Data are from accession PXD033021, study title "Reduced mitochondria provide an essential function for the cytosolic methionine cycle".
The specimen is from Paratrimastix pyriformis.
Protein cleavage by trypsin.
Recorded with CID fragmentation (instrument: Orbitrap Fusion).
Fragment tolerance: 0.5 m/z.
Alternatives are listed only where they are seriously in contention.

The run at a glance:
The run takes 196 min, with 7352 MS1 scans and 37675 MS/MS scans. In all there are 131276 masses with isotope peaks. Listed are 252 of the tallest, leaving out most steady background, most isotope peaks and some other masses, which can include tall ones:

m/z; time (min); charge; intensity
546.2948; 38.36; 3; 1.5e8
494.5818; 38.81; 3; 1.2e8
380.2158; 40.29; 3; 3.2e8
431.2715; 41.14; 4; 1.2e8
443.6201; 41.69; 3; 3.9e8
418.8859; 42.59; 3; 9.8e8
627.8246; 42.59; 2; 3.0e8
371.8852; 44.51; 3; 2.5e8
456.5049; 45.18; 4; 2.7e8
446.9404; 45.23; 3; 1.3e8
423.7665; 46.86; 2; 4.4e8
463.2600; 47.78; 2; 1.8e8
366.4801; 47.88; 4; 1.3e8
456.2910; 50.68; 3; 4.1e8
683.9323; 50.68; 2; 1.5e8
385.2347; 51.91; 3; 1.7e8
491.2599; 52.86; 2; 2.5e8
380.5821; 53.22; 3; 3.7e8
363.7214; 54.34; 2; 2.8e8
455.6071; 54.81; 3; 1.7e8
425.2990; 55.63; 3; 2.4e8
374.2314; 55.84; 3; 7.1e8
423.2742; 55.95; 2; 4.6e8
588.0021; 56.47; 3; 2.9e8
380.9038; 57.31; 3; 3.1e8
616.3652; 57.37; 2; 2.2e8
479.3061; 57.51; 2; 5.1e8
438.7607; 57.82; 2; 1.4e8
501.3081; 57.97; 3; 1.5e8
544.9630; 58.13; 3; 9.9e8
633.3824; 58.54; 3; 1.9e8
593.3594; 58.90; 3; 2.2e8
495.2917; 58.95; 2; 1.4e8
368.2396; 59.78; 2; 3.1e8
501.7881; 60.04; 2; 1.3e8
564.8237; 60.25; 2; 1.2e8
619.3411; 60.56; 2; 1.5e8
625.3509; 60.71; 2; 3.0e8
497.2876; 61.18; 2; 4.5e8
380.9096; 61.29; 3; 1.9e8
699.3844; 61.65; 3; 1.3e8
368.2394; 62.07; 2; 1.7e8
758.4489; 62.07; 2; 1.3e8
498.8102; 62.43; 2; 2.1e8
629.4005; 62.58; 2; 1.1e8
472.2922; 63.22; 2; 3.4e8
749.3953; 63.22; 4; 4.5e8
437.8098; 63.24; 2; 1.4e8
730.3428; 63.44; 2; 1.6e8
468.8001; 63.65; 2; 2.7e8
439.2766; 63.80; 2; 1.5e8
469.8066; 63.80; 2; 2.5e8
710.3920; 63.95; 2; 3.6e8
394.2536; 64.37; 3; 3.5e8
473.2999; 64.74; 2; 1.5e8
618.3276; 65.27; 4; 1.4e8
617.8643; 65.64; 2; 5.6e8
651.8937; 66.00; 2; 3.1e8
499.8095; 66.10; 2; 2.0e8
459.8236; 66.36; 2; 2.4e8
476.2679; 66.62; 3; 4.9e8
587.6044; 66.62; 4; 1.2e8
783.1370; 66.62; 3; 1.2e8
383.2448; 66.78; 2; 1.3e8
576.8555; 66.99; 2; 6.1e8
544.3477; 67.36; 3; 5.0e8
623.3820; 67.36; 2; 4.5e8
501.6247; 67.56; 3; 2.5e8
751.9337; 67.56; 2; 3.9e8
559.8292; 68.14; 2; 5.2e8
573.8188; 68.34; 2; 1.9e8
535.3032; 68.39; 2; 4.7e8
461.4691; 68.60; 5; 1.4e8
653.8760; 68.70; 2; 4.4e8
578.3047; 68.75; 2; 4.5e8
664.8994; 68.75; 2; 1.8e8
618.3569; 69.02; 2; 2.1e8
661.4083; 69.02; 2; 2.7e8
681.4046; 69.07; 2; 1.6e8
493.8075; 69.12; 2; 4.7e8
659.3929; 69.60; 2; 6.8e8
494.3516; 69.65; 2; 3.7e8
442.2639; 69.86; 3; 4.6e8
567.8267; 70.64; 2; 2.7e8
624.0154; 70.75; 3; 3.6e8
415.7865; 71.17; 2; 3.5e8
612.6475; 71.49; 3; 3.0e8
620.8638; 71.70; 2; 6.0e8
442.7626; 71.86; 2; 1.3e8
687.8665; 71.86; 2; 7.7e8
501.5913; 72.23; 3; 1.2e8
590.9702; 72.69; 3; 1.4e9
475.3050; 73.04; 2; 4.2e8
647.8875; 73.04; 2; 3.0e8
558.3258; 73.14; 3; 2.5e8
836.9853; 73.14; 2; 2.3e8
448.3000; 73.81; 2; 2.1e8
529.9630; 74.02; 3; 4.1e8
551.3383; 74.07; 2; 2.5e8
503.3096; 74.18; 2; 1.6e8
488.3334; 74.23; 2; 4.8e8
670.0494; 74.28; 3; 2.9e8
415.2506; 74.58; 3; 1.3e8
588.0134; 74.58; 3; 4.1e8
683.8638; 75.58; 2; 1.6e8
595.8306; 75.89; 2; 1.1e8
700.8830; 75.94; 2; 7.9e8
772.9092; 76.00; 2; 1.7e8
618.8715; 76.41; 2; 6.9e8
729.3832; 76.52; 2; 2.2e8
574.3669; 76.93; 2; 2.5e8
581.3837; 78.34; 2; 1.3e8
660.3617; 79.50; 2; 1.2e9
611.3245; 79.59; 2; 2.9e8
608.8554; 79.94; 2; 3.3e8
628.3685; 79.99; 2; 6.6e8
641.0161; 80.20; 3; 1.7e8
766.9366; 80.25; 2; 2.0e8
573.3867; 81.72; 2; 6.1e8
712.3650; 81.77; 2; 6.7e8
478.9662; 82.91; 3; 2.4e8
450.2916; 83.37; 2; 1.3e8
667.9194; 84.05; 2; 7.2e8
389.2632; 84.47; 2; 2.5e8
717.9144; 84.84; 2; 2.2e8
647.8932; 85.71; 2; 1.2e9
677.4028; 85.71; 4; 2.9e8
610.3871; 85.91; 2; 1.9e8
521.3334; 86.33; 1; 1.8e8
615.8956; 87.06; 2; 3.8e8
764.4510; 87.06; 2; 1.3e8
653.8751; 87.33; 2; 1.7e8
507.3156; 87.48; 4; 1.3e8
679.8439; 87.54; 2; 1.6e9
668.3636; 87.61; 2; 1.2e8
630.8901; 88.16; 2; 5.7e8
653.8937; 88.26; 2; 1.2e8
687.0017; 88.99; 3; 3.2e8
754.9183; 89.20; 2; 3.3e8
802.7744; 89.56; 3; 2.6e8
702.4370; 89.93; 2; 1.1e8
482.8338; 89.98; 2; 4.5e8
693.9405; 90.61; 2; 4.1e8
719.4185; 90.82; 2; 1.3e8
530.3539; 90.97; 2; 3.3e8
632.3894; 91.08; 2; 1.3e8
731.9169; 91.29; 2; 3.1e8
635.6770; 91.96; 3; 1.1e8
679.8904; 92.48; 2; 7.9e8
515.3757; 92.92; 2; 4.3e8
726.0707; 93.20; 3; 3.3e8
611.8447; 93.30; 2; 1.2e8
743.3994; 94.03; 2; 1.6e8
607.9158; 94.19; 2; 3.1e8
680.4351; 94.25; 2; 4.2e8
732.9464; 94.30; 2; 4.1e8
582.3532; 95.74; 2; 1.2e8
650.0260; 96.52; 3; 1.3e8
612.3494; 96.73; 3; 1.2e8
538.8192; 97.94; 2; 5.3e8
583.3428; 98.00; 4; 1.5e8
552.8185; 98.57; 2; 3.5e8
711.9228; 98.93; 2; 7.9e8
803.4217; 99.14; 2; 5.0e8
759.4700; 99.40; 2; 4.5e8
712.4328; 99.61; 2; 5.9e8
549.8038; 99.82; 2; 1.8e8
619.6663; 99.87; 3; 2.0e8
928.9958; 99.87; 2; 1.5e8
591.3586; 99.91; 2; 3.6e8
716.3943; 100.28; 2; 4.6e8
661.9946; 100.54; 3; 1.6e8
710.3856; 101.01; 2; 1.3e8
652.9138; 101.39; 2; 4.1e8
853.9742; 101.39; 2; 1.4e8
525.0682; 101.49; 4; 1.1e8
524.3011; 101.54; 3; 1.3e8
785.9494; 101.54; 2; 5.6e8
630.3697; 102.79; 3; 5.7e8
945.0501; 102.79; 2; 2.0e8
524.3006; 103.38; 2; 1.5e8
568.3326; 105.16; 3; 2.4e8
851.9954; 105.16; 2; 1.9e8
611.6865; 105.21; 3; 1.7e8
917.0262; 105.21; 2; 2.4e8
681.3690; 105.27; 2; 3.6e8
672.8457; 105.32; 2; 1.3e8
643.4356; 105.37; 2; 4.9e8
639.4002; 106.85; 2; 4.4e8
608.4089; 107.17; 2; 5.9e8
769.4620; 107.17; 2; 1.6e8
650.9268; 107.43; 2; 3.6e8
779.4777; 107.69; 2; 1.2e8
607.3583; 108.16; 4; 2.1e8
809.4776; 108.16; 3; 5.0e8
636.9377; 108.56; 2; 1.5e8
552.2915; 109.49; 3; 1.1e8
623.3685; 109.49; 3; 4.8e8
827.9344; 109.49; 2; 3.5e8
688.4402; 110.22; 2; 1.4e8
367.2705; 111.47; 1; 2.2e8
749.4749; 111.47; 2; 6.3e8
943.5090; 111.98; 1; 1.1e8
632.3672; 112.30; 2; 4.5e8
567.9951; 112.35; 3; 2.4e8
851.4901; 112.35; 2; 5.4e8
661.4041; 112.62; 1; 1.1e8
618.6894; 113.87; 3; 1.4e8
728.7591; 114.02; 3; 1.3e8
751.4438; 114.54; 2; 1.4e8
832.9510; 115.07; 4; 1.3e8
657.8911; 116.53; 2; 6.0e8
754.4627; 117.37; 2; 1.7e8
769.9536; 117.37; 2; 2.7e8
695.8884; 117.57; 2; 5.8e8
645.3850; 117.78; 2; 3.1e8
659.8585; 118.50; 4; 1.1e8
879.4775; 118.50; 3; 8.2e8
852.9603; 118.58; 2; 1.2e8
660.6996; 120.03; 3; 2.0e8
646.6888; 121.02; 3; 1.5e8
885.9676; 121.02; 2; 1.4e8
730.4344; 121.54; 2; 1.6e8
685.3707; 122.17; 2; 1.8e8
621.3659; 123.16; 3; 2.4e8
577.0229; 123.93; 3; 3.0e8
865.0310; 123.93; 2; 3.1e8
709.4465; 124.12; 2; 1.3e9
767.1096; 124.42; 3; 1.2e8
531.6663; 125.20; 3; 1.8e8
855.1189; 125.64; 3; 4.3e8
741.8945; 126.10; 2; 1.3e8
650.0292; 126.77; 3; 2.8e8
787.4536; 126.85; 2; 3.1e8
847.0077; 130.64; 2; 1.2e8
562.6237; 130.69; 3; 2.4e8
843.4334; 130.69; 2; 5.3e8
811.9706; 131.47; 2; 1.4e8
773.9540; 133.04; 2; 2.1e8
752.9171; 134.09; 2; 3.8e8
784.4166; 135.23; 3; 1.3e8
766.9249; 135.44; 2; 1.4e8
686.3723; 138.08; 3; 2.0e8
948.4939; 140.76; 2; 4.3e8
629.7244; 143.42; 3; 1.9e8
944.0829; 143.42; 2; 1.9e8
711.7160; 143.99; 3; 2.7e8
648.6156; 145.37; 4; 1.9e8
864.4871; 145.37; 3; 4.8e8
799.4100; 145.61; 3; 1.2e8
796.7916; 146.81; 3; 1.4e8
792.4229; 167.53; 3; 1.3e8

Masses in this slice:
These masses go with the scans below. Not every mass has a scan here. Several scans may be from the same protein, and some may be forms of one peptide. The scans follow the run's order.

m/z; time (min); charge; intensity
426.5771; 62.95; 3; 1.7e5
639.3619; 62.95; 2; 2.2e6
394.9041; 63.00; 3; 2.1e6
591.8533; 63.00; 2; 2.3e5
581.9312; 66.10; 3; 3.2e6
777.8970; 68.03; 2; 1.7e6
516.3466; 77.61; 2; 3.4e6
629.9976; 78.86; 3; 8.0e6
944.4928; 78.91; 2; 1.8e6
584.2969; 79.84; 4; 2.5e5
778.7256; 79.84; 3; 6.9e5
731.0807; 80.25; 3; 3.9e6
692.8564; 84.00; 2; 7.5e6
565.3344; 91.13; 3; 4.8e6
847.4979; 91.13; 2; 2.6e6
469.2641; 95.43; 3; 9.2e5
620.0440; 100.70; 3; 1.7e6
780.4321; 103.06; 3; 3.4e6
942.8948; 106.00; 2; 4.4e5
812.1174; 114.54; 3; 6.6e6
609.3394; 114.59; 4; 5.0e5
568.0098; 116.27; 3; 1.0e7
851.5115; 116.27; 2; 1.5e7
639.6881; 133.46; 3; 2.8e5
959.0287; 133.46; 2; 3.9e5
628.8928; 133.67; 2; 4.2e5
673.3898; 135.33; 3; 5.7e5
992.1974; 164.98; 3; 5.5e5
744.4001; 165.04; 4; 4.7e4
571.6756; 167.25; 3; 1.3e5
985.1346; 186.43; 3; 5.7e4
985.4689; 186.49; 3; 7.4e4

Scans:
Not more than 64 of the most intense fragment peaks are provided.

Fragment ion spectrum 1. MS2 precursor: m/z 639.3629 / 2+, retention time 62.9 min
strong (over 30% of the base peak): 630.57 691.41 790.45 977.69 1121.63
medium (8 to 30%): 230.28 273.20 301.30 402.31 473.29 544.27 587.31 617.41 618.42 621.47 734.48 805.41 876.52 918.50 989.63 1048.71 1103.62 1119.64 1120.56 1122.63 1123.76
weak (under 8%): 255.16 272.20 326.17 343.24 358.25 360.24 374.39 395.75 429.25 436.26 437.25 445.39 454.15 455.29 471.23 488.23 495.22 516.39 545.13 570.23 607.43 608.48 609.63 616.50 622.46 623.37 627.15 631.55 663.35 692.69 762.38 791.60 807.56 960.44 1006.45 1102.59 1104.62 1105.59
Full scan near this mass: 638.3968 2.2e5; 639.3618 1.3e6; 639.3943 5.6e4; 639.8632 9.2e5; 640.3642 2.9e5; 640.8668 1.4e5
Peptide: [+229.1629]-ATAAFVQANR
Est. probability: 99%
Source protein: SH3 domain-containing protein (PAPYR_2097, A0ABQ8UVC3)
Fragment matches:
y2-NH3 272.20
a1 273.20
b1 301.30
y3-NH3 343.24
y3 360.24
a2 374.39
b2 402.31
a3 445.39
y4-NH3 471.23
b3 473.29
y4 488.23
a4 516.39
b4 544.27
b4 isotope 545.13
y5-NH3 570.23
y5 587.31
prec-H2O²⁺ 630.57
b5 691.41
y6 734.48
b6 790.45
b6 isotope 791.60
y7 805.41
y8 876.52
b7 918.50
y9-NH3 960.44
y9 977.69
b8 989.63
b9 1103.62
b9 isotope 1104.62

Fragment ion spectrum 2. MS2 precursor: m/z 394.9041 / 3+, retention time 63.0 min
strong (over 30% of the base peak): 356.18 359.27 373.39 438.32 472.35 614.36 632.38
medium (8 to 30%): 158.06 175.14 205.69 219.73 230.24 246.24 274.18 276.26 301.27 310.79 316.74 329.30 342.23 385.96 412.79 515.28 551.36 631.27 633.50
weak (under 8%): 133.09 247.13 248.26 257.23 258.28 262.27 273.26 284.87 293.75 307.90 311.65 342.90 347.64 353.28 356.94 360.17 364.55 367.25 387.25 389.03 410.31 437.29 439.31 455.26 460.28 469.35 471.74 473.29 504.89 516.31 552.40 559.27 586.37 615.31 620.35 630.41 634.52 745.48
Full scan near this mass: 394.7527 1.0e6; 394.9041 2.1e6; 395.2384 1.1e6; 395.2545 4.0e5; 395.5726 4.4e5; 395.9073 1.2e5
Peptide: [+229.1629]-AHLC[+57.0215]ILAR
Est. probability: 99%
Source protein: 40S ribosomal protein S12 (PAPYR_5805, A0ABQ8UL29)
Fragment matches:
y1-NH3 158.06
y1 175.14
b2²⁺ 219.73
y2 246.24
a1 273.26
b3²⁺ 276.26
b1 301.27
y5²⁺ 316.74
y3-NH3 342.23
b4²⁺ 356.18
y3 359.27
y3 isotope 360.17
y6²⁺ 373.39
a2 410.31
b5²⁺ 412.79
b2 438.32
b2 isotope 439.31
b6²⁺ 469.35
y4 472.35
y4 isotope 473.29
b7²⁺ 504.89
b3 551.36
b3 isotope 552.40
y5 632.38
y5 isotope 633.50
y6 745.48

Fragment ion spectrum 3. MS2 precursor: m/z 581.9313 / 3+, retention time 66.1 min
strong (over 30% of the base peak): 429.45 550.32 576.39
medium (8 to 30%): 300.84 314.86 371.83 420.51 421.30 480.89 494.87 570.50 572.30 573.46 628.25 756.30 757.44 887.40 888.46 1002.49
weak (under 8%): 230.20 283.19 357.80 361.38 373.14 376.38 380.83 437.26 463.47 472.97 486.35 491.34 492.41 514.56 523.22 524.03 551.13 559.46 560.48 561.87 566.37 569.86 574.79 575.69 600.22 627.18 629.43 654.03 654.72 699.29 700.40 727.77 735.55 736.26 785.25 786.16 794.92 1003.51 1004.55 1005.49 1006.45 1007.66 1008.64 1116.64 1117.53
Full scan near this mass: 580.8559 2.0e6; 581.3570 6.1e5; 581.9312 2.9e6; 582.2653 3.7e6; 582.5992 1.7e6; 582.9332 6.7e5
Peptide: [+229.1629]-TC[+57.0215]HNDMGDFYVR
Est. probability: 99%
Source protein: COP9 signalosome complex subunit 1 (PAPYR_806, A0ABQ8UWF7)
Fragment matches:
b3²⁺ 314.86
b4²⁺ 371.83
b5²⁺ 429.45
y3 437.26
b2 491.34
b2 isotope 492.41
b6²⁺ 494.87
b7²⁺ 523.22
y4-H2O 566.37
b3 628.25
b3 isotope 629.43
y5 699.29
y5 isotope 700.40
y6 756.30
y7 887.40
y7 isotope 888.46
y8 1002.49

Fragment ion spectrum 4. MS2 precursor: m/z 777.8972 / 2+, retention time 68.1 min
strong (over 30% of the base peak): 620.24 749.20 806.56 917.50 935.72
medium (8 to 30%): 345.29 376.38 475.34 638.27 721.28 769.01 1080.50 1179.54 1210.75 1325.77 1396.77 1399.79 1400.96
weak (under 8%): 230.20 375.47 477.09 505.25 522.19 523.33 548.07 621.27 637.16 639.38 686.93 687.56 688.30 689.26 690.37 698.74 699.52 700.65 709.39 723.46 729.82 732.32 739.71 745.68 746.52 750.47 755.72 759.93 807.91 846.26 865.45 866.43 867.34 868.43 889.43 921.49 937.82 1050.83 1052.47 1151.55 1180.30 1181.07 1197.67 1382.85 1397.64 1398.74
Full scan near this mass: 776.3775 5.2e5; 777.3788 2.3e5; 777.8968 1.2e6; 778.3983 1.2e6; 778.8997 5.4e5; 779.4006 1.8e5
Peptide: [+229.1629]-N[+0.9840]C[+57.0215]DEPAYVK[+229.1629]
Est. probability: 99%
Source protein: 40S ribosomal protein S12 (PAPYR_5805, A0ABQ8UL29)
Fragment matches:
b1 345.29
y1 376.38
y2 475.34
b2 505.25
b3 620.24
b3 isotope 621.27
y3 638.27
y3 isotope 639.38
y4 709.39
a4 721.28
b4-NH3 732.32
b4 749.20
prec-H2O²⁺ 769.01
y5 806.56
b5 846.26
b6 917.50
y6 935.72
a7 1052.47
b7 1080.50
b8 1179.54
y8 1210.75

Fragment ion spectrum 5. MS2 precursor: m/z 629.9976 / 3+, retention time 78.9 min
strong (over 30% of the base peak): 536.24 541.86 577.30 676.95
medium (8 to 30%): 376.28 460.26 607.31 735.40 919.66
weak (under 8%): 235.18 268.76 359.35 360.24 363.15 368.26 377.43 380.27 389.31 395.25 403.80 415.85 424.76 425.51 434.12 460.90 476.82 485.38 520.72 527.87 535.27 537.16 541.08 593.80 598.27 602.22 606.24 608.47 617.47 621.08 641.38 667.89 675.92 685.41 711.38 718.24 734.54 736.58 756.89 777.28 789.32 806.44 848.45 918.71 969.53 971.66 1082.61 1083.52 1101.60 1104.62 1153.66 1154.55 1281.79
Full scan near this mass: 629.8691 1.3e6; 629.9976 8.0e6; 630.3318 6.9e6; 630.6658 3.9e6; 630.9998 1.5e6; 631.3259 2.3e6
Peptide: [+229.1629]-QGFNTAAYAQAC[+57.0215]K[+229.1629]
Est. probability: 99%
Source protein: COP9 signalosome complex subunit 1 (PAPYR_806, A0ABQ8UWF7)
Fragment matches:
y4²⁺ 368.26
y1 376.28
y1 isotope 377.43
y5²⁺ 403.80
b6-H2O²⁺ 415.85
b6²⁺ 424.76
b7²⁺ 460.26
y6²⁺ 485.38
y7²⁺ 520.72
y2 536.24
y2 isotope 537.16
b8²⁺ 541.86
b9²⁺ 577.30
y3 607.31
y3 isotope 608.47
b10²⁺ 641.38
b11²⁺ 676.95
y4 735.40
y4 isotope 736.58
y5 806.44
b6 848.45
b7 919.66
y6 969.53
b8 1082.61
b8 isotope 1083.52
b9 1153.66
b9 isotope 1154.55

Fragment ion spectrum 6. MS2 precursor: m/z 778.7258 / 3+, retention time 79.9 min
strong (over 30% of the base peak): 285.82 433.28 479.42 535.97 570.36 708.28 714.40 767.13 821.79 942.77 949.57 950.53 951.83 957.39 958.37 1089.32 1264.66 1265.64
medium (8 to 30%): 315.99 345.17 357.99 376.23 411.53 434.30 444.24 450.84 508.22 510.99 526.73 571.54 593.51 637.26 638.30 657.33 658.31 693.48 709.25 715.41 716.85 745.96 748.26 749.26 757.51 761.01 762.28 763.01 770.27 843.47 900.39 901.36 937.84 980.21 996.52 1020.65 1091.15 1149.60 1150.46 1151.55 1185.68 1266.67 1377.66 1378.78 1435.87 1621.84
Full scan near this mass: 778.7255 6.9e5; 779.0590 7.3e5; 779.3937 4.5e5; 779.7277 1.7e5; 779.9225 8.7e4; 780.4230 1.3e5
Peptide: [+229.1629]-DYEALQAEDIGGEGSHGK[+229.1629]
Est. probability: 99%
Source protein: Uncharacterized protein (PAPYR_8676, A0ABQ8UEP6)
Fragment matches:
y3²⁺ 285.82
b1 345.17
y5²⁺ or y9³⁺ 357.99
y1 376.23
y2 433.28
y2 isotope 434.30
y7²⁺ 450.84
y8²⁺ 479.42
b2 508.22
y9-H2O²⁺ 526.73
y9²⁺ 535.97
y3 570.36
y3 isotope 571.54
y10²⁺ 593.51
b3 637.26
b3 isotope 638.30
y4 657.33
y4 isotope 658.31
y12²⁺ 693.48
b4 708.28
b4 isotope 709.25
y5 714.40
y13²⁺ 757.51
y6 843.47
y7 900.39
y7 isotope 901.36
b6 949.57
b6 isotope 950.53
b16²⁺ 951.83
y8 957.39
y8 isotope 958.37
b17²⁺ 980.21
b7 1020.65
b8 1149.60
b8 isotope 1150.46
y10 1185.68
b9 1264.66
b9 isotope 1265.64
b10 1377.66

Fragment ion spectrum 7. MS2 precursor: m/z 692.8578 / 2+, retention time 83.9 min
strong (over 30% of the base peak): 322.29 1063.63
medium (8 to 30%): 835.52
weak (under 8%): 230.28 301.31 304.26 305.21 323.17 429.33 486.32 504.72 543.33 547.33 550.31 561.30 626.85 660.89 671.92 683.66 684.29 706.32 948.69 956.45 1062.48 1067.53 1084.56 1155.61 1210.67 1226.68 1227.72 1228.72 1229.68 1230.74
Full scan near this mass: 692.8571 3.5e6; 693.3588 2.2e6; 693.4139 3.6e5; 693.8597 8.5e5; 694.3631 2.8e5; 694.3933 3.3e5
Peptide: [+229.1629]-AQGGYEIDFR
Est. probability: 99%
Source protein: Defective in cullin neddylation protein (PAPYR_403, A0ABQ8UZF0)
Fragment matches:
b1 301.31
y2-H2O 304.26
y2-NH3 305.21
y2 322.29
b2 429.33
b3 486.32
b4 543.33
y4 550.31
b6 835.52
b7 948.69
y8 956.45
b8 1063.63
y9 1084.56
b9 1210.67

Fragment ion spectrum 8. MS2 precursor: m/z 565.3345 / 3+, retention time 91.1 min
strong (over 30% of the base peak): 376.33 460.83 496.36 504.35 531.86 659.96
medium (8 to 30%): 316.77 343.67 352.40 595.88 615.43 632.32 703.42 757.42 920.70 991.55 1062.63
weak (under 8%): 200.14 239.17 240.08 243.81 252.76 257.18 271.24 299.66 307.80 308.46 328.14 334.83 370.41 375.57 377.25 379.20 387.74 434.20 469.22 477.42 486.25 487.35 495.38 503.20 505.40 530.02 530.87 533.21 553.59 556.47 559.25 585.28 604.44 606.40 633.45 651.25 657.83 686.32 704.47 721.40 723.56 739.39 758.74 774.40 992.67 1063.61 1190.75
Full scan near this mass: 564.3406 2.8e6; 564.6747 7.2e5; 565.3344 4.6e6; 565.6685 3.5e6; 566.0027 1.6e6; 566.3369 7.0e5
Peptide: [+229.1629]-IIETAYAAQQK[+229.1629]
Est. probability: 99%
Source protein: Defective in cullin neddylation protein (PAPYR_403, A0ABQ8UZF0)
Fragment matches:
y2²⁺ 252.76
y3²⁺ 316.77
b4²⁺ 343.67
y4²⁺ 352.40
b5-H2O²⁺ 370.41
y1 376.33
y1 isotope 377.25
y5²⁺ 387.74
b6²⁺ 460.83
y6²⁺ 469.22
b7²⁺ 496.36
y2 504.35
y2 isotope 505.40
b8²⁺ 531.86
b3 585.28
b9²⁺ 595.88
y3-NH3 615.43
y3 632.32
y3 isotope 633.45
b10²⁺ 659.96
y4 703.42
y4 isotope 704.47
b5 757.42
y5 774.40
b7 991.55
b7 isotope 992.67
b8 1062.63
b8 isotope 1063.61
b9 1190.75

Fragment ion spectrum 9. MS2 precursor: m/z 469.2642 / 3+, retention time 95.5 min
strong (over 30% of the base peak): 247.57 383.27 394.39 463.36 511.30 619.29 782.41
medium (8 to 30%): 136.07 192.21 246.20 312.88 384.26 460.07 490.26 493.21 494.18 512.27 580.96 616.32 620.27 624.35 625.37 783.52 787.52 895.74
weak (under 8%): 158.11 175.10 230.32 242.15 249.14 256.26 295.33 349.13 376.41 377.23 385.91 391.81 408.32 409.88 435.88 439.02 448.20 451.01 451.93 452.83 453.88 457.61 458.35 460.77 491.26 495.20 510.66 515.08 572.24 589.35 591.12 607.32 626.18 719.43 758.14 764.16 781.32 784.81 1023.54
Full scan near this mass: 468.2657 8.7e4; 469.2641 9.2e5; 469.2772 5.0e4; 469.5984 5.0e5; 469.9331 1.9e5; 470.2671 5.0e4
Peptide: [+229.1629]-FLEYLQHAR
Est. probability: 99%
Source protein: Defective in cullin neddylation protein (PAPYR_403, A0ABQ8UZF0)
Fragment matches:
imm. Y 136.07
y1-NH3 158.11
y1 175.10
y3²⁺ 192.21
y2 246.20
y4²⁺ 256.26
y5²⁺ 312.88
b1 377.23
y3 383.27
y3 isotope 384.26
b4²⁺ 391.81
y6²⁺ 394.39
prec-H2O³⁺ 463.36
b2 490.26
b2 isotope 491.26
y4 511.30
b7²⁺ 580.96
b8²⁺ 616.32
b3 619.29
b3 isotope 620.27
y5 624.35
y5 isotope 625.37
b4 782.41
b4 isotope 783.52
y6 787.52
b6 1023.54

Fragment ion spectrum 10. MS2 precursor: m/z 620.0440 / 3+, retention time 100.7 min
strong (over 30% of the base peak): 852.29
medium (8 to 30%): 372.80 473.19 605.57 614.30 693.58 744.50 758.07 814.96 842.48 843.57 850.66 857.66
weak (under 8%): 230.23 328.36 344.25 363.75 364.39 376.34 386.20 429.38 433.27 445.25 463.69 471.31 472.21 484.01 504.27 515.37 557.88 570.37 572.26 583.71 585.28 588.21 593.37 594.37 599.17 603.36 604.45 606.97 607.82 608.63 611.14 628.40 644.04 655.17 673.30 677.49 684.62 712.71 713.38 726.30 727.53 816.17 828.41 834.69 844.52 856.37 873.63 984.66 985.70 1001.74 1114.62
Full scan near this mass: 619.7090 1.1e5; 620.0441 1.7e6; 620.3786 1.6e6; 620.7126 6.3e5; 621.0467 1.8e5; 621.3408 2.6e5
Peptide: [+229.1629]-NEVTALQEVLK[+229.1629]R
Est. probability: 99%
Source protein: 40S ribosomal protein S12 (PAPYR_5805, A0ABQ8UL29)
Fragment matches:
b1 344.25
y4²⁺ or b5²⁺ 372.80
b6²⁺ 429.38
a2 445.25
b2 473.19
y2-NH3 515.37
b3 572.26
y8²⁺ 593.37
prec-H2O³⁺ 614.30
y3-NH3 628.40
y9²⁺ 644.04
b4 673.30
y10²⁺ 693.58
y4 744.50
y11²⁺ 758.07
b11²⁺ 842.48
b6 857.66
y5 873.63
y6 1001.74

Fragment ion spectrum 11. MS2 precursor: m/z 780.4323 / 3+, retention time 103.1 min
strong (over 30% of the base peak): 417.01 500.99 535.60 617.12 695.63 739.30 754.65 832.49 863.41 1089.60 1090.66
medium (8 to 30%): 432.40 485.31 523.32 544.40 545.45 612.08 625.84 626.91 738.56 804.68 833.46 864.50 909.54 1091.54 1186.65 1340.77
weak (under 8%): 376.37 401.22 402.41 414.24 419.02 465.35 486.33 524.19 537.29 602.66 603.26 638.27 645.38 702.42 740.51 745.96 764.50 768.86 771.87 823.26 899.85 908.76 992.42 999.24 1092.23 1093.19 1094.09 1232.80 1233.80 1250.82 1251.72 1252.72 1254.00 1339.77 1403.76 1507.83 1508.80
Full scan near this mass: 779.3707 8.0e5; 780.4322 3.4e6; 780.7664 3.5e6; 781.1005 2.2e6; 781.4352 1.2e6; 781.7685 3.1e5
Peptide: [+229.1629]-LAAPLHPASYPEPQDFK[+229.1629]
Est. probability: 99%
Source protein: V-type proton ATPase subunit c''2 (PAPYR_3273, A0ABQ8UN73)
Fragment matches:
y1 376.37
b2 414.24
b6²⁺ 417.01
y5²⁺ 432.40
b7²⁺ 465.35
b3 485.31
b8²⁺ 500.99
y2 523.32
y2 isotope 524.19
b9²⁺ 544.40
y7²⁺ 545.45
b10-H2O²⁺ 617.12
b10²⁺ 625.84
y8²⁺ 626.91
y3 638.27
b5 695.63
b12²⁺ 739.30
y11²⁺ 754.65
b6 832.49
b6 isotope 833.46
y5 863.41
y5 isotope 864.50
y6 992.42
y16²⁺ 999.24
y7 1089.60
y7 isotope 1090.66
b10 1250.82
y9 1339.77
y11 1507.83
y11 isotope 1508.80

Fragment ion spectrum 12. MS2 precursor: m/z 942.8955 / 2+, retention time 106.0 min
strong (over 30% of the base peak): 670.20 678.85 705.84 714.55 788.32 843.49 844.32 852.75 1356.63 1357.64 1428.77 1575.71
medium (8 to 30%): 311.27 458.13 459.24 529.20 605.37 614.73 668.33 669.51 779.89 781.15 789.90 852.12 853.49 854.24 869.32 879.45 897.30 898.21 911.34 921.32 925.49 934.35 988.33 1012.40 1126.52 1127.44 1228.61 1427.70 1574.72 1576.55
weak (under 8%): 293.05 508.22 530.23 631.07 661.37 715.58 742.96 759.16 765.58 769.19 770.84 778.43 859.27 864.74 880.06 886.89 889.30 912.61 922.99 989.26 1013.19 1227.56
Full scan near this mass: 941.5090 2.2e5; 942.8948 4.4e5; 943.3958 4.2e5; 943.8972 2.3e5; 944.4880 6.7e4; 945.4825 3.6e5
Peptide: [+229.1629]-DYC[+57.0215]TQDNTEAFEY
Est. probability: 99%
Source protein: 40S ribosomal protein S12 (PAPYR_5805, A0ABQ8UL29)
Fragment matches:
y2-H2O 293.05
y2 311.27
y3 458.13
b2 508.22
y4 529.20
y4 isotope 530.23
b3 668.33
b5-H2O 879.45
b5 897.30
b5 isotope 898.21
y8 988.33
y8 isotope 989.26
b6 1012.40
b7 1126.52
b8 1227.56
b9 1356.63
b10 1427.70
b11 1574.72

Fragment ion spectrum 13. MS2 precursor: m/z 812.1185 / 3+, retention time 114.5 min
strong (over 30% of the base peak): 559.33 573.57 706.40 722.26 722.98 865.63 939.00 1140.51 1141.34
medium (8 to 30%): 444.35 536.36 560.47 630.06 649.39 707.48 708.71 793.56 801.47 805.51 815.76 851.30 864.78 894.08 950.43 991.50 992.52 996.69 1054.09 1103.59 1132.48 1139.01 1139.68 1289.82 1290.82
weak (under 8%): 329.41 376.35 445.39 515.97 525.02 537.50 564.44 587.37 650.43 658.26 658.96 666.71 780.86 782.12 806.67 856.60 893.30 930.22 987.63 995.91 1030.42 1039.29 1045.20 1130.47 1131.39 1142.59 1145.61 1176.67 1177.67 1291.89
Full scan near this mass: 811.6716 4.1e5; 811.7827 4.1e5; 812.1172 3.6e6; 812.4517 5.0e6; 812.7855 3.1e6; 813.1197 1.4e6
Peptide: [+229.1629]-VDDNK[+229.1629]DLGQWVGLC[+57.0215]K[+229.1629]
Est. probability: 99%
Source protein: 40S ribosomal protein S12 (PAPYR_5805, A0ABQ8UL29)
Fragment matches:
b1 329.41
y1 376.35
b2 444.35
b2 isotope 445.39
b5²⁺ 515.97
y2 536.36
y2 isotope 537.50
b3 559.33
b6²⁺ 573.57
b7²⁺ 630.06
y3 649.39
y3 isotope 650.43
y4 706.40
y4 isotope 707.48
b9²⁺ 722.26
y5 805.51
y5 isotope 806.67
b10²⁺ 815.76
y12²⁺ 939.00
b13²⁺ 950.43
y6 991.50
y6 isotope 992.52
b6 1145.61
y8 1176.67
y8 isotope 1177.67
y9 1289.82
y9 isotope 1290.82

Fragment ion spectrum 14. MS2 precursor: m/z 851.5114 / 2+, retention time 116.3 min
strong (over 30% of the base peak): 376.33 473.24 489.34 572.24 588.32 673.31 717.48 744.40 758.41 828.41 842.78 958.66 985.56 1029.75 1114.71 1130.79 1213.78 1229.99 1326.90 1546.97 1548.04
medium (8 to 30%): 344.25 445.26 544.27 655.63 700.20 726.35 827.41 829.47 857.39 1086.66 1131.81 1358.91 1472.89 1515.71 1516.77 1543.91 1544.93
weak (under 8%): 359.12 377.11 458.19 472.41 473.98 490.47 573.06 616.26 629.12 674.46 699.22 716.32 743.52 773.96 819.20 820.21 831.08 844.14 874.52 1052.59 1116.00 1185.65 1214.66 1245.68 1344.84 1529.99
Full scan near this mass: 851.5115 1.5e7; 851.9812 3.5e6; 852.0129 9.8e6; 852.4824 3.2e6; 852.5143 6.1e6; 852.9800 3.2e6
Compared with scan 10, the neutral mass is about 156.10 Da lighter. Recurring here: scan 10's b1, b2, b3, b4 and b6. Moved by the same mass: scan 10's y4 to 588.32 (y3 here), y5 to 717.48 (y4 here).
Peptide: [+229.1629]-NEVTALQEVLK[+229.1629]
Est. probability: 99%
Source protein: 40S ribosomal protein S12 (PAPYR_5805, A0ABQ8UL29)
Fragment matches:
b1 344.25
y1-NH3 359.12
y1 376.33
a2 445.26
y2-NH3 472.41
b2 473.24
y2 489.34
y2 isotope 490.47
a3 544.27
b3 572.24
b3 isotope 573.06
y3 588.32
b4 673.31
b4 isotope 674.46
y4 717.48
b5-H2O 726.35
b5 744.40
y5-H2O 827.41
prec-H2O²⁺ 842.78
b6 857.39
y6 958.66
b7 985.56
y7 1029.75
a8 1086.66
b8 1114.71
y8 1130.79
y8 isotope 1131.81
a9 1185.65
b9 1213.78
b9 isotope 1214.66
y9 1229.99
b10 1326.90
y10 1358.91

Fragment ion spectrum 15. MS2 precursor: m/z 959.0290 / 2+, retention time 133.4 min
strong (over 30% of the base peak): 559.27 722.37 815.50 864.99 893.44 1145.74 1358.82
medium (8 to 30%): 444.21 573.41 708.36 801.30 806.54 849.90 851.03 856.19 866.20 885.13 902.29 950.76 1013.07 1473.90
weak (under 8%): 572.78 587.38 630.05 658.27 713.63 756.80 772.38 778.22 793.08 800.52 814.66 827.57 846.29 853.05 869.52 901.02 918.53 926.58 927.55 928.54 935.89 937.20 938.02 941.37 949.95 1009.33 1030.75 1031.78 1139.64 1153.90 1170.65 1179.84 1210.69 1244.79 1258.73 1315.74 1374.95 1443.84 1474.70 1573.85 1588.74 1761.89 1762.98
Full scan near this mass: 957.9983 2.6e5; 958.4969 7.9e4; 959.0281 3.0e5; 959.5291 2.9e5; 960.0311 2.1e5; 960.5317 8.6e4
Relative to scan 13, the neutral mass is about 517.29 Da lighter. Recurring here: scan 13's b2, b3, b6, b6²⁺, b9²⁺ and b10²⁺. Shifted by that mass: that scan's y9 to 772.38 (y7 here).
Peptide: [+229.1629]-VDDNK[+229.1629]DLGQWVGL
Est. probability: 99%
Source protein: 40S ribosomal protein S12 (PAPYR_5805, A0ABQ8UL29)
Fragment matches:
b2 444.21
b3 559.27
b6²⁺ 573.41
b9²⁺ 722.37
y7 772.38
b10-H2O²⁺ 806.54
b10²⁺ 815.50
b11-H2O²⁺ 856.19
b11²⁺ 864.99
y8-H2O 869.52
b12²⁺ 893.44
b5 1030.75
b6 1145.74
y9 1244.79
b7 1258.73
b8 1315.74
y10 1358.82
b9 1443.84
y11 1473.90
y11 isotope 1474.70
y12 1588.74

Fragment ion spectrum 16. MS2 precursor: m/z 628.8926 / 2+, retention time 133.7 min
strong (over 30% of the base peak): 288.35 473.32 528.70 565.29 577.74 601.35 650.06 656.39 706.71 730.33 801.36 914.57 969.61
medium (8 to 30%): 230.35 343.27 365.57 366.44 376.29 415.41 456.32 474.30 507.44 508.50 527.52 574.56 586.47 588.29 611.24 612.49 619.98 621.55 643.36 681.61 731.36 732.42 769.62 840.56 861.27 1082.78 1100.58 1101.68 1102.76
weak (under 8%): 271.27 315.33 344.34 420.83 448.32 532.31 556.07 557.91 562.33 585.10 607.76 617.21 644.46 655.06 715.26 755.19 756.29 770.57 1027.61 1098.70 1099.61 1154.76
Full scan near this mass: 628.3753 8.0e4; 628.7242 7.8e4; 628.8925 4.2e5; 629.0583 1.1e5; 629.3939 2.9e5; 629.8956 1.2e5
Peptide: [+229.1629]-LLAELAELR
Est. probability: 99%
Source protein: Uncharacterized protein (PAPYR_1288, A0ABQ8UX21)
Fragment matches:
y2-NH3 271.27
y2 288.35
a1 315.33
b1 343.27
b2 456.32
b3 527.52
y5 601.35
prec-H2O²⁺ 619.98
b4 656.39
y6 730.33
b5 769.62
b5 isotope 770.57
y7 801.36
b6 840.56
y8 914.57
b7 969.61
b8 1082.78

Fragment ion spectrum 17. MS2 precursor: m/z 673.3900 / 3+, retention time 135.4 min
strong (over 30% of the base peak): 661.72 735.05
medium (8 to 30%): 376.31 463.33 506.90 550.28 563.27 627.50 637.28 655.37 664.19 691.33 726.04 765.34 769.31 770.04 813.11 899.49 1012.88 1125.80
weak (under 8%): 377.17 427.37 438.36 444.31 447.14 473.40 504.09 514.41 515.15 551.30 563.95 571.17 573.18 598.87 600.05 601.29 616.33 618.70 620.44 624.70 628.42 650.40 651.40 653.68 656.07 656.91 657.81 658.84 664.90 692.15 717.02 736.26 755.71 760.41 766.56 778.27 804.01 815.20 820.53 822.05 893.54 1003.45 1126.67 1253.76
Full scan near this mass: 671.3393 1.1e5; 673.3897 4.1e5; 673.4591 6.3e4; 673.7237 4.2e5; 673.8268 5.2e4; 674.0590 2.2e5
Peptide: [+229.1629]-LEQLGELLQQSSSK[+229.1629]
Est. probability: 99%
Source protein: Uncharacterized protein (PAPYR_8676, A0ABQ8UEP6)
Fragment matches:
y1 376.31
y1 isotope 377.17
a2 444.31
y2 463.33
b7²⁺ 506.90
y3 550.28
y3 isotope 551.30
b8²⁺ 563.27
b9²⁺ 627.50
y4 637.28
b10²⁺ 691.33
b11-H2O²⁺ 726.04
b11²⁺ 735.05
y5 765.34
b12-H2O²⁺ 769.31
b13-H2O²⁺ 813.11
b13²⁺ 822.05
y6 893.54
b6 899.49
b8 1125.80
b8 isotope 1126.67
b9 1253.76

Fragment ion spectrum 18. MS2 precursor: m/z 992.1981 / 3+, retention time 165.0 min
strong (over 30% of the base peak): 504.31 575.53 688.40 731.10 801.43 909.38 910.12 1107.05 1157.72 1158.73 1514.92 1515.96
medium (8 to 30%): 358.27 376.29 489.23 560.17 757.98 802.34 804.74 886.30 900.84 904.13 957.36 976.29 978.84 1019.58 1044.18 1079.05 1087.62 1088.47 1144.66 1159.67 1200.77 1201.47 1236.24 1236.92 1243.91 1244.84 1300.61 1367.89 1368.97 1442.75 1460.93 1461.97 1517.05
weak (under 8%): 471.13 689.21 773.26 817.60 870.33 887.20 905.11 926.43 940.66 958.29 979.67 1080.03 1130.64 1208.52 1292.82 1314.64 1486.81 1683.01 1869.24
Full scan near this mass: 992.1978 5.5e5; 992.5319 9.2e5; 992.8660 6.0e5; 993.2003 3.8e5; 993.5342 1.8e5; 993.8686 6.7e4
Peptide: [+42.0106]-MDSLAQISLRPLFPASVSDSEIAQK[+229.1629]
Est. probability: 99%
Source protein: S-adenosyl-L-methionine-dependent methyltransferase (PAPYR_6215, A0ABQ8UK66)
Fragment matches:
b3-H2O or y1-H2O 358.27
y1 or b3 376.29
b4 489.23
y2 504.31
b5 560.17
y3 575.53
b6 or y4 688.40
y12²⁺ 731.10
b13²⁺ 757.98
b7 801.43
b7 isotope 802.34
y13²⁺ 804.74
y5 817.60
y15-H2O²⁺ 900.84
y15²⁺ 909.38
b18²⁺ or y16-H2O²⁺ 978.84
y7 1019.58
y17²⁺ 1044.18
y18²⁺ 1087.62
b10 1157.72
b10 isotope 1158.73
b22²⁺ 1200.77
y20²⁺ 1208.52
b23²⁺ 1236.24
y21²⁺ 1243.91
y10 1292.82
y22²⁺ or b24²⁺ 1300.61
b12 1367.89
b12 isotope 1368.97
y12 1460.93
y12 isotope 1461.97
b13 1514.92
b13 isotope 1515.96
b15 1683.01
b17 1869.24

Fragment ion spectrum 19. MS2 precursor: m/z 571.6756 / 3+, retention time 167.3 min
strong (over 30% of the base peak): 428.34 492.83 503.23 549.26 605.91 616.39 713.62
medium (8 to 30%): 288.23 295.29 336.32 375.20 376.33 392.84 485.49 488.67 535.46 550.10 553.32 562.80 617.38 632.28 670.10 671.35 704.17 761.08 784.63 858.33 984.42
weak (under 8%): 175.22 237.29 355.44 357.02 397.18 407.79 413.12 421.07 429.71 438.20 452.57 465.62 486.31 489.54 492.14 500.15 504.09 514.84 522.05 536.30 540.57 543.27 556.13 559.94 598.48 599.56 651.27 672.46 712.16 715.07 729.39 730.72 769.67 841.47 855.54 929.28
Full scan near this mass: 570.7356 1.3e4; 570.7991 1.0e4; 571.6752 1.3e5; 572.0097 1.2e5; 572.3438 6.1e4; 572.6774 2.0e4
Peptide: [+229.1629]-VDVQIAELLQSLR
Est. probability: 99%
Source protein: Uncharacterized protein (PAPYR_1288, A0ABQ8UX21)
Fragment matches:
y1 175.22
y2 288.23
b4²⁺ 336.32
y3 375.20
y3 isotope 376.33
b5²⁺ 392.84
b6²⁺ 428.34
y7²⁺ 429.71
b7²⁺ 492.83
y4 503.23
y4 isotope 504.09
b3 543.27
b8²⁺ 549.26
b9²⁺ 605.91
y5 616.39
y5 isotope 617.38
b10²⁺ 670.10
b4 671.35
b4 isotope 672.46
b11²⁺ 713.62
y6 729.39
b12-H2O²⁺ 761.08
y7-NH3 841.47
b6 855.54
y7 858.33
b7 984.42

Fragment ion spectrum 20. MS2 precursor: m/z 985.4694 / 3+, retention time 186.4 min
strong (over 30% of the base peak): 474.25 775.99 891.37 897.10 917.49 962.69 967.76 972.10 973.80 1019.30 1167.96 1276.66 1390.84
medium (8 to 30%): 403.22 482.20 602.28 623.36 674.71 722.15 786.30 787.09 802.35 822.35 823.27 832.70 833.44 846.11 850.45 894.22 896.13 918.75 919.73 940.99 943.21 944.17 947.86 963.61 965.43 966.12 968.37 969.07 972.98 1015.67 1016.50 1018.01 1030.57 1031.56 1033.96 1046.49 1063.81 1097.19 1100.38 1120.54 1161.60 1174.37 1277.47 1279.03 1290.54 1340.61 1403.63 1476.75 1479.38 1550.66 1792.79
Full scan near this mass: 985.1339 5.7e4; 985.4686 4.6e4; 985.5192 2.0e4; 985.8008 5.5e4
Peptide: [+229.1629]-LMGSEEDSEDDLLEMLDSLQAEVR picked at isotope +1
Est. probability: 90%
Source protein: Uncharacterized protein (PAPYR_1288, A0ABQ8UX21)
Fragment matches:
y3 403.22
y4 or b2 474.25
y5 602.28
b12²⁺ 775.99
y7 802.35
b13²⁺ 832.70
b14²⁺ 897.10
y8 917.49
b15²⁺ 962.69
b16²⁺ 1019.30
y9 1030.57
y10 1161.60
y11 1290.54
b22²⁺ 1340.61
y12 1403.63
b12 1550.66
b14 1792.79

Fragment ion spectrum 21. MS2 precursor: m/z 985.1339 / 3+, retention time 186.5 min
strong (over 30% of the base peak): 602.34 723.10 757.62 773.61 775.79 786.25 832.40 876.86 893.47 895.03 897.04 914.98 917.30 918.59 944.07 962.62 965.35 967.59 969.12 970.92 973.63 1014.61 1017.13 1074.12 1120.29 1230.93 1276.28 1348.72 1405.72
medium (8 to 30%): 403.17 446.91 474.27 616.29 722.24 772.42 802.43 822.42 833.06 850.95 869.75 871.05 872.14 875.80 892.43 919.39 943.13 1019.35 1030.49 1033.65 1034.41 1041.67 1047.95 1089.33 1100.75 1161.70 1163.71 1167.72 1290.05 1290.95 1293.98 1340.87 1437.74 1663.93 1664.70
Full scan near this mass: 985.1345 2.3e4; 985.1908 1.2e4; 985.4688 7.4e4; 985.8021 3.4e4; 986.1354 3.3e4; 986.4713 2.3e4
Peptide: [+229.1629]-LMGSEEDSEDDLLEMLDSLQAEVR
Est. probability: 90%
Source protein: Uncharacterized protein (PAPYR_1288, A0ABQ8UX21)
Fragment matches:
y3 403.17
y4 or b2 474.27
y5 602.34
b12²⁺ 775.79
y7 802.43
b13²⁺ 832.40
b14²⁺ 897.04
y8 917.30
b15²⁺ 962.62
b16²⁺ 1019.35
y9 1030.49
b18²⁺ 1120.29
y10 1161.70
b19-H2O²⁺ 1167.72
b21²⁺ 1276.28
b22²⁺ 1340.87
b11 1437.74
b13 1663.93

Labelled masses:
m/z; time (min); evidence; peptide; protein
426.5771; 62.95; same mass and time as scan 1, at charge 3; [+229.1629]-ATAAFVQANR; SH3 domain-containing protein (A0ABQ8UVC3)
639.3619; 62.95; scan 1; [+229.1629]-ATAAFVQANR; SH3 domain-containing protein (A0ABQ8UVC3)
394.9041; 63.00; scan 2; [+229.1629]-AHLC[+57.0215]ILAR; 40S ribosomal protein S12 (A0ABQ8UL29)
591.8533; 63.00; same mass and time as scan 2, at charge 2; [+229.1629]-AHLC[+57.0215]ILAR; 40S ribosomal protein S12 (A0ABQ8UL29)
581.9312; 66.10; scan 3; [+229.1629]-TC[+57.0215]HNDMGDFYVR; COP9 signalosome complex subunit 1 (A0ABQ8UWF7)
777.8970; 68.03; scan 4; [+229.1629]-N[+0.9840]C[+57.0215]DEPAYVK[+229.1629]; 40S ribosomal protein S12 (A0ABQ8UL29)
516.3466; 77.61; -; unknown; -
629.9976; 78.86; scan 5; [+229.1629]-QGFNTAAYAQAC[+57.0215]K[+229.1629]; COP9 signalosome complex subunit 1 (A0ABQ8UWF7)
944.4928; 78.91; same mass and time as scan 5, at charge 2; [+229.1629]-QGFNTAAYAQAC[+57.0215]K[+229.1629]; COP9 signalosome complex subunit 1 (A0ABQ8UWF7)
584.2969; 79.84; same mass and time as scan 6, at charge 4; [+229.1629]-DYEALQAEDIGGEGSHGK[+229.1629]; Uncharacterized protein (A0ABQ8UEP6)
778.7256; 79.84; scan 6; [+229.1629]-DYEALQAEDIGGEGSHGK[+229.1629]; Uncharacterized protein (A0ABQ8UEP6)
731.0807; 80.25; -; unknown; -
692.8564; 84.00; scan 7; [+229.1629]-AQGGYEIDFR; Defective in cullin neddylation protein (A0ABQ8UZF0)
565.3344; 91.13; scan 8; [+229.1629]-IIETAYAAQQK[+229.1629]; Defective in cullin neddylation protein (A0ABQ8UZF0)
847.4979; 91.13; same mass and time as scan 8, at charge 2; [+229.1629]-IIETAYAAQQK[+229.1629]; Defective in cullin neddylation protein (A0ABQ8UZF0)
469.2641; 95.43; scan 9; [+229.1629]-FLEYLQHAR; Defective in cullin neddylation protein (A0ABQ8UZF0)
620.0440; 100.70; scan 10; [+229.1629]-NEVTALQEVLK[+229.1629]R; 40S ribosomal protein S12 (A0ABQ8UL29)
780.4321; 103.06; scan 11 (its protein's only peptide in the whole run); [+229.1629]-LAAPLHPASYPEPQDFK[+229.1629]; V-type proton ATPase subunit c''2 (A0ABQ8UN73) (rests on one peptide)
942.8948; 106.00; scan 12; [+229.1629]-DYC[+57.0215]TQDNTEAFEY; 40S ribosomal protein S12 (A0ABQ8UL29)
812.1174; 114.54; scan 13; [+229.1629]-VDDNK[+229.1629]DLGQWVGLC[+57.0215]K[+229.1629]; 40S ribosomal protein S12 (A0ABQ8UL29)
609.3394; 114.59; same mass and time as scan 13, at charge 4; [+229.1629]-VDDNK[+229.1629]DLGQWVGLC[+57.0215]K[+229.1629]; 40S ribosomal protein S12 (A0ABQ8UL29)
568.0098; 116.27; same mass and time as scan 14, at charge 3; [+229.1629]-NEVTALQEVLK[+229.1629]; 40S ribosomal protein S12 (A0ABQ8UL29)
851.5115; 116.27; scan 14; [+229.1629]-NEVTALQEVLK[+229.1629]; 40S ribosomal protein S12 (A0ABQ8UL29)
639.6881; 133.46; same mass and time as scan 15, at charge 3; [+229.1629]-VDDNK[+229.1629]DLGQWVGL; 40S ribosomal protein S12 (A0ABQ8UL29)
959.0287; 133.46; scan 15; [+229.1629]-VDDNK[+229.1629]DLGQWVGL; 40S ribosomal protein S12 (A0ABQ8UL29)
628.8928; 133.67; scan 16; [+229.1629]-LLAELAELR; Uncharacterized protein (A0ABQ8UX21)
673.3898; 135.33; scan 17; [+229.1629]-LEQLGELLQQSSSK[+229.1629]; Uncharacterized protein (A0ABQ8UEP6)
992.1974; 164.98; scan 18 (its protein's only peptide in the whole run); [+42.0106]-MDSLAQISLRPLFPASVSDSEIAQK[+229.1629]; S-adenosyl-L-methionine-dependent methyltransferase (A0ABQ8UK66) (rests on one peptide)
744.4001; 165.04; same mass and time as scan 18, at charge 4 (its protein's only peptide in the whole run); [+42.0106]-MDSLAQISLRPLFPASVSDSEIAQK[+229.1629]; S-adenosyl-L-methionine-dependent methyltransferase (A0ABQ8UK66) (rests on one peptide)
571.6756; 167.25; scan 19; [+229.1629]-VDVQIAELLQSLR; Uncharacterized protein (A0ABQ8UX21)
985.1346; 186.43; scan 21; [+229.1629]-LMGSEEDSEDDLLEMLDSLQAEVR; Uncharacterized protein (A0ABQ8UX21)
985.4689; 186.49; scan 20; [+229.1629]-LMGSEEDSEDDLLEMLDSLQAEVR picked at isotope +1; Uncharacterized protein (A0ABQ8UX21)

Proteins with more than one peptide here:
- Scans 2, 4, 10, 12, 13, 14 and 15: 7 peptides of 40S ribosomal protein S12 (PAPYR_5805, A0ABQ8UL29). These scans cover residues 270-281, 304-320, 336-350 and 370-382 of its 393 residues.
- Scans 3 and 5: 2 peptides of COP9 signalosome complex subunit 1 (PAPYR_806, A0ABQ8UWF7). These scans cover residues 88-100 and 149-160 of its 373 residues.
- Scans 6 and 17: 2 peptides of Uncharacterized protein (PAPYR_8676, A0ABQ8UEP6). These scans cover residues 201-218 and 587-600 of its 604 residues.
- Scans 7, 8 and 9: 3 peptides of Defective in cullin neddylation protein (PAPYR_403, A0ABQ8UZF0). These scans cover residues 25-35, 46-55 and 224-232 of its 288 residues.
- Scans 16, 19, 20 and 21: 3 peptides of Uncharacterized protein (PAPYR_1288, A0ABQ8UX21). These scans cover residues 271-294, 939-947 and 1780-1792 of its 1792 residues.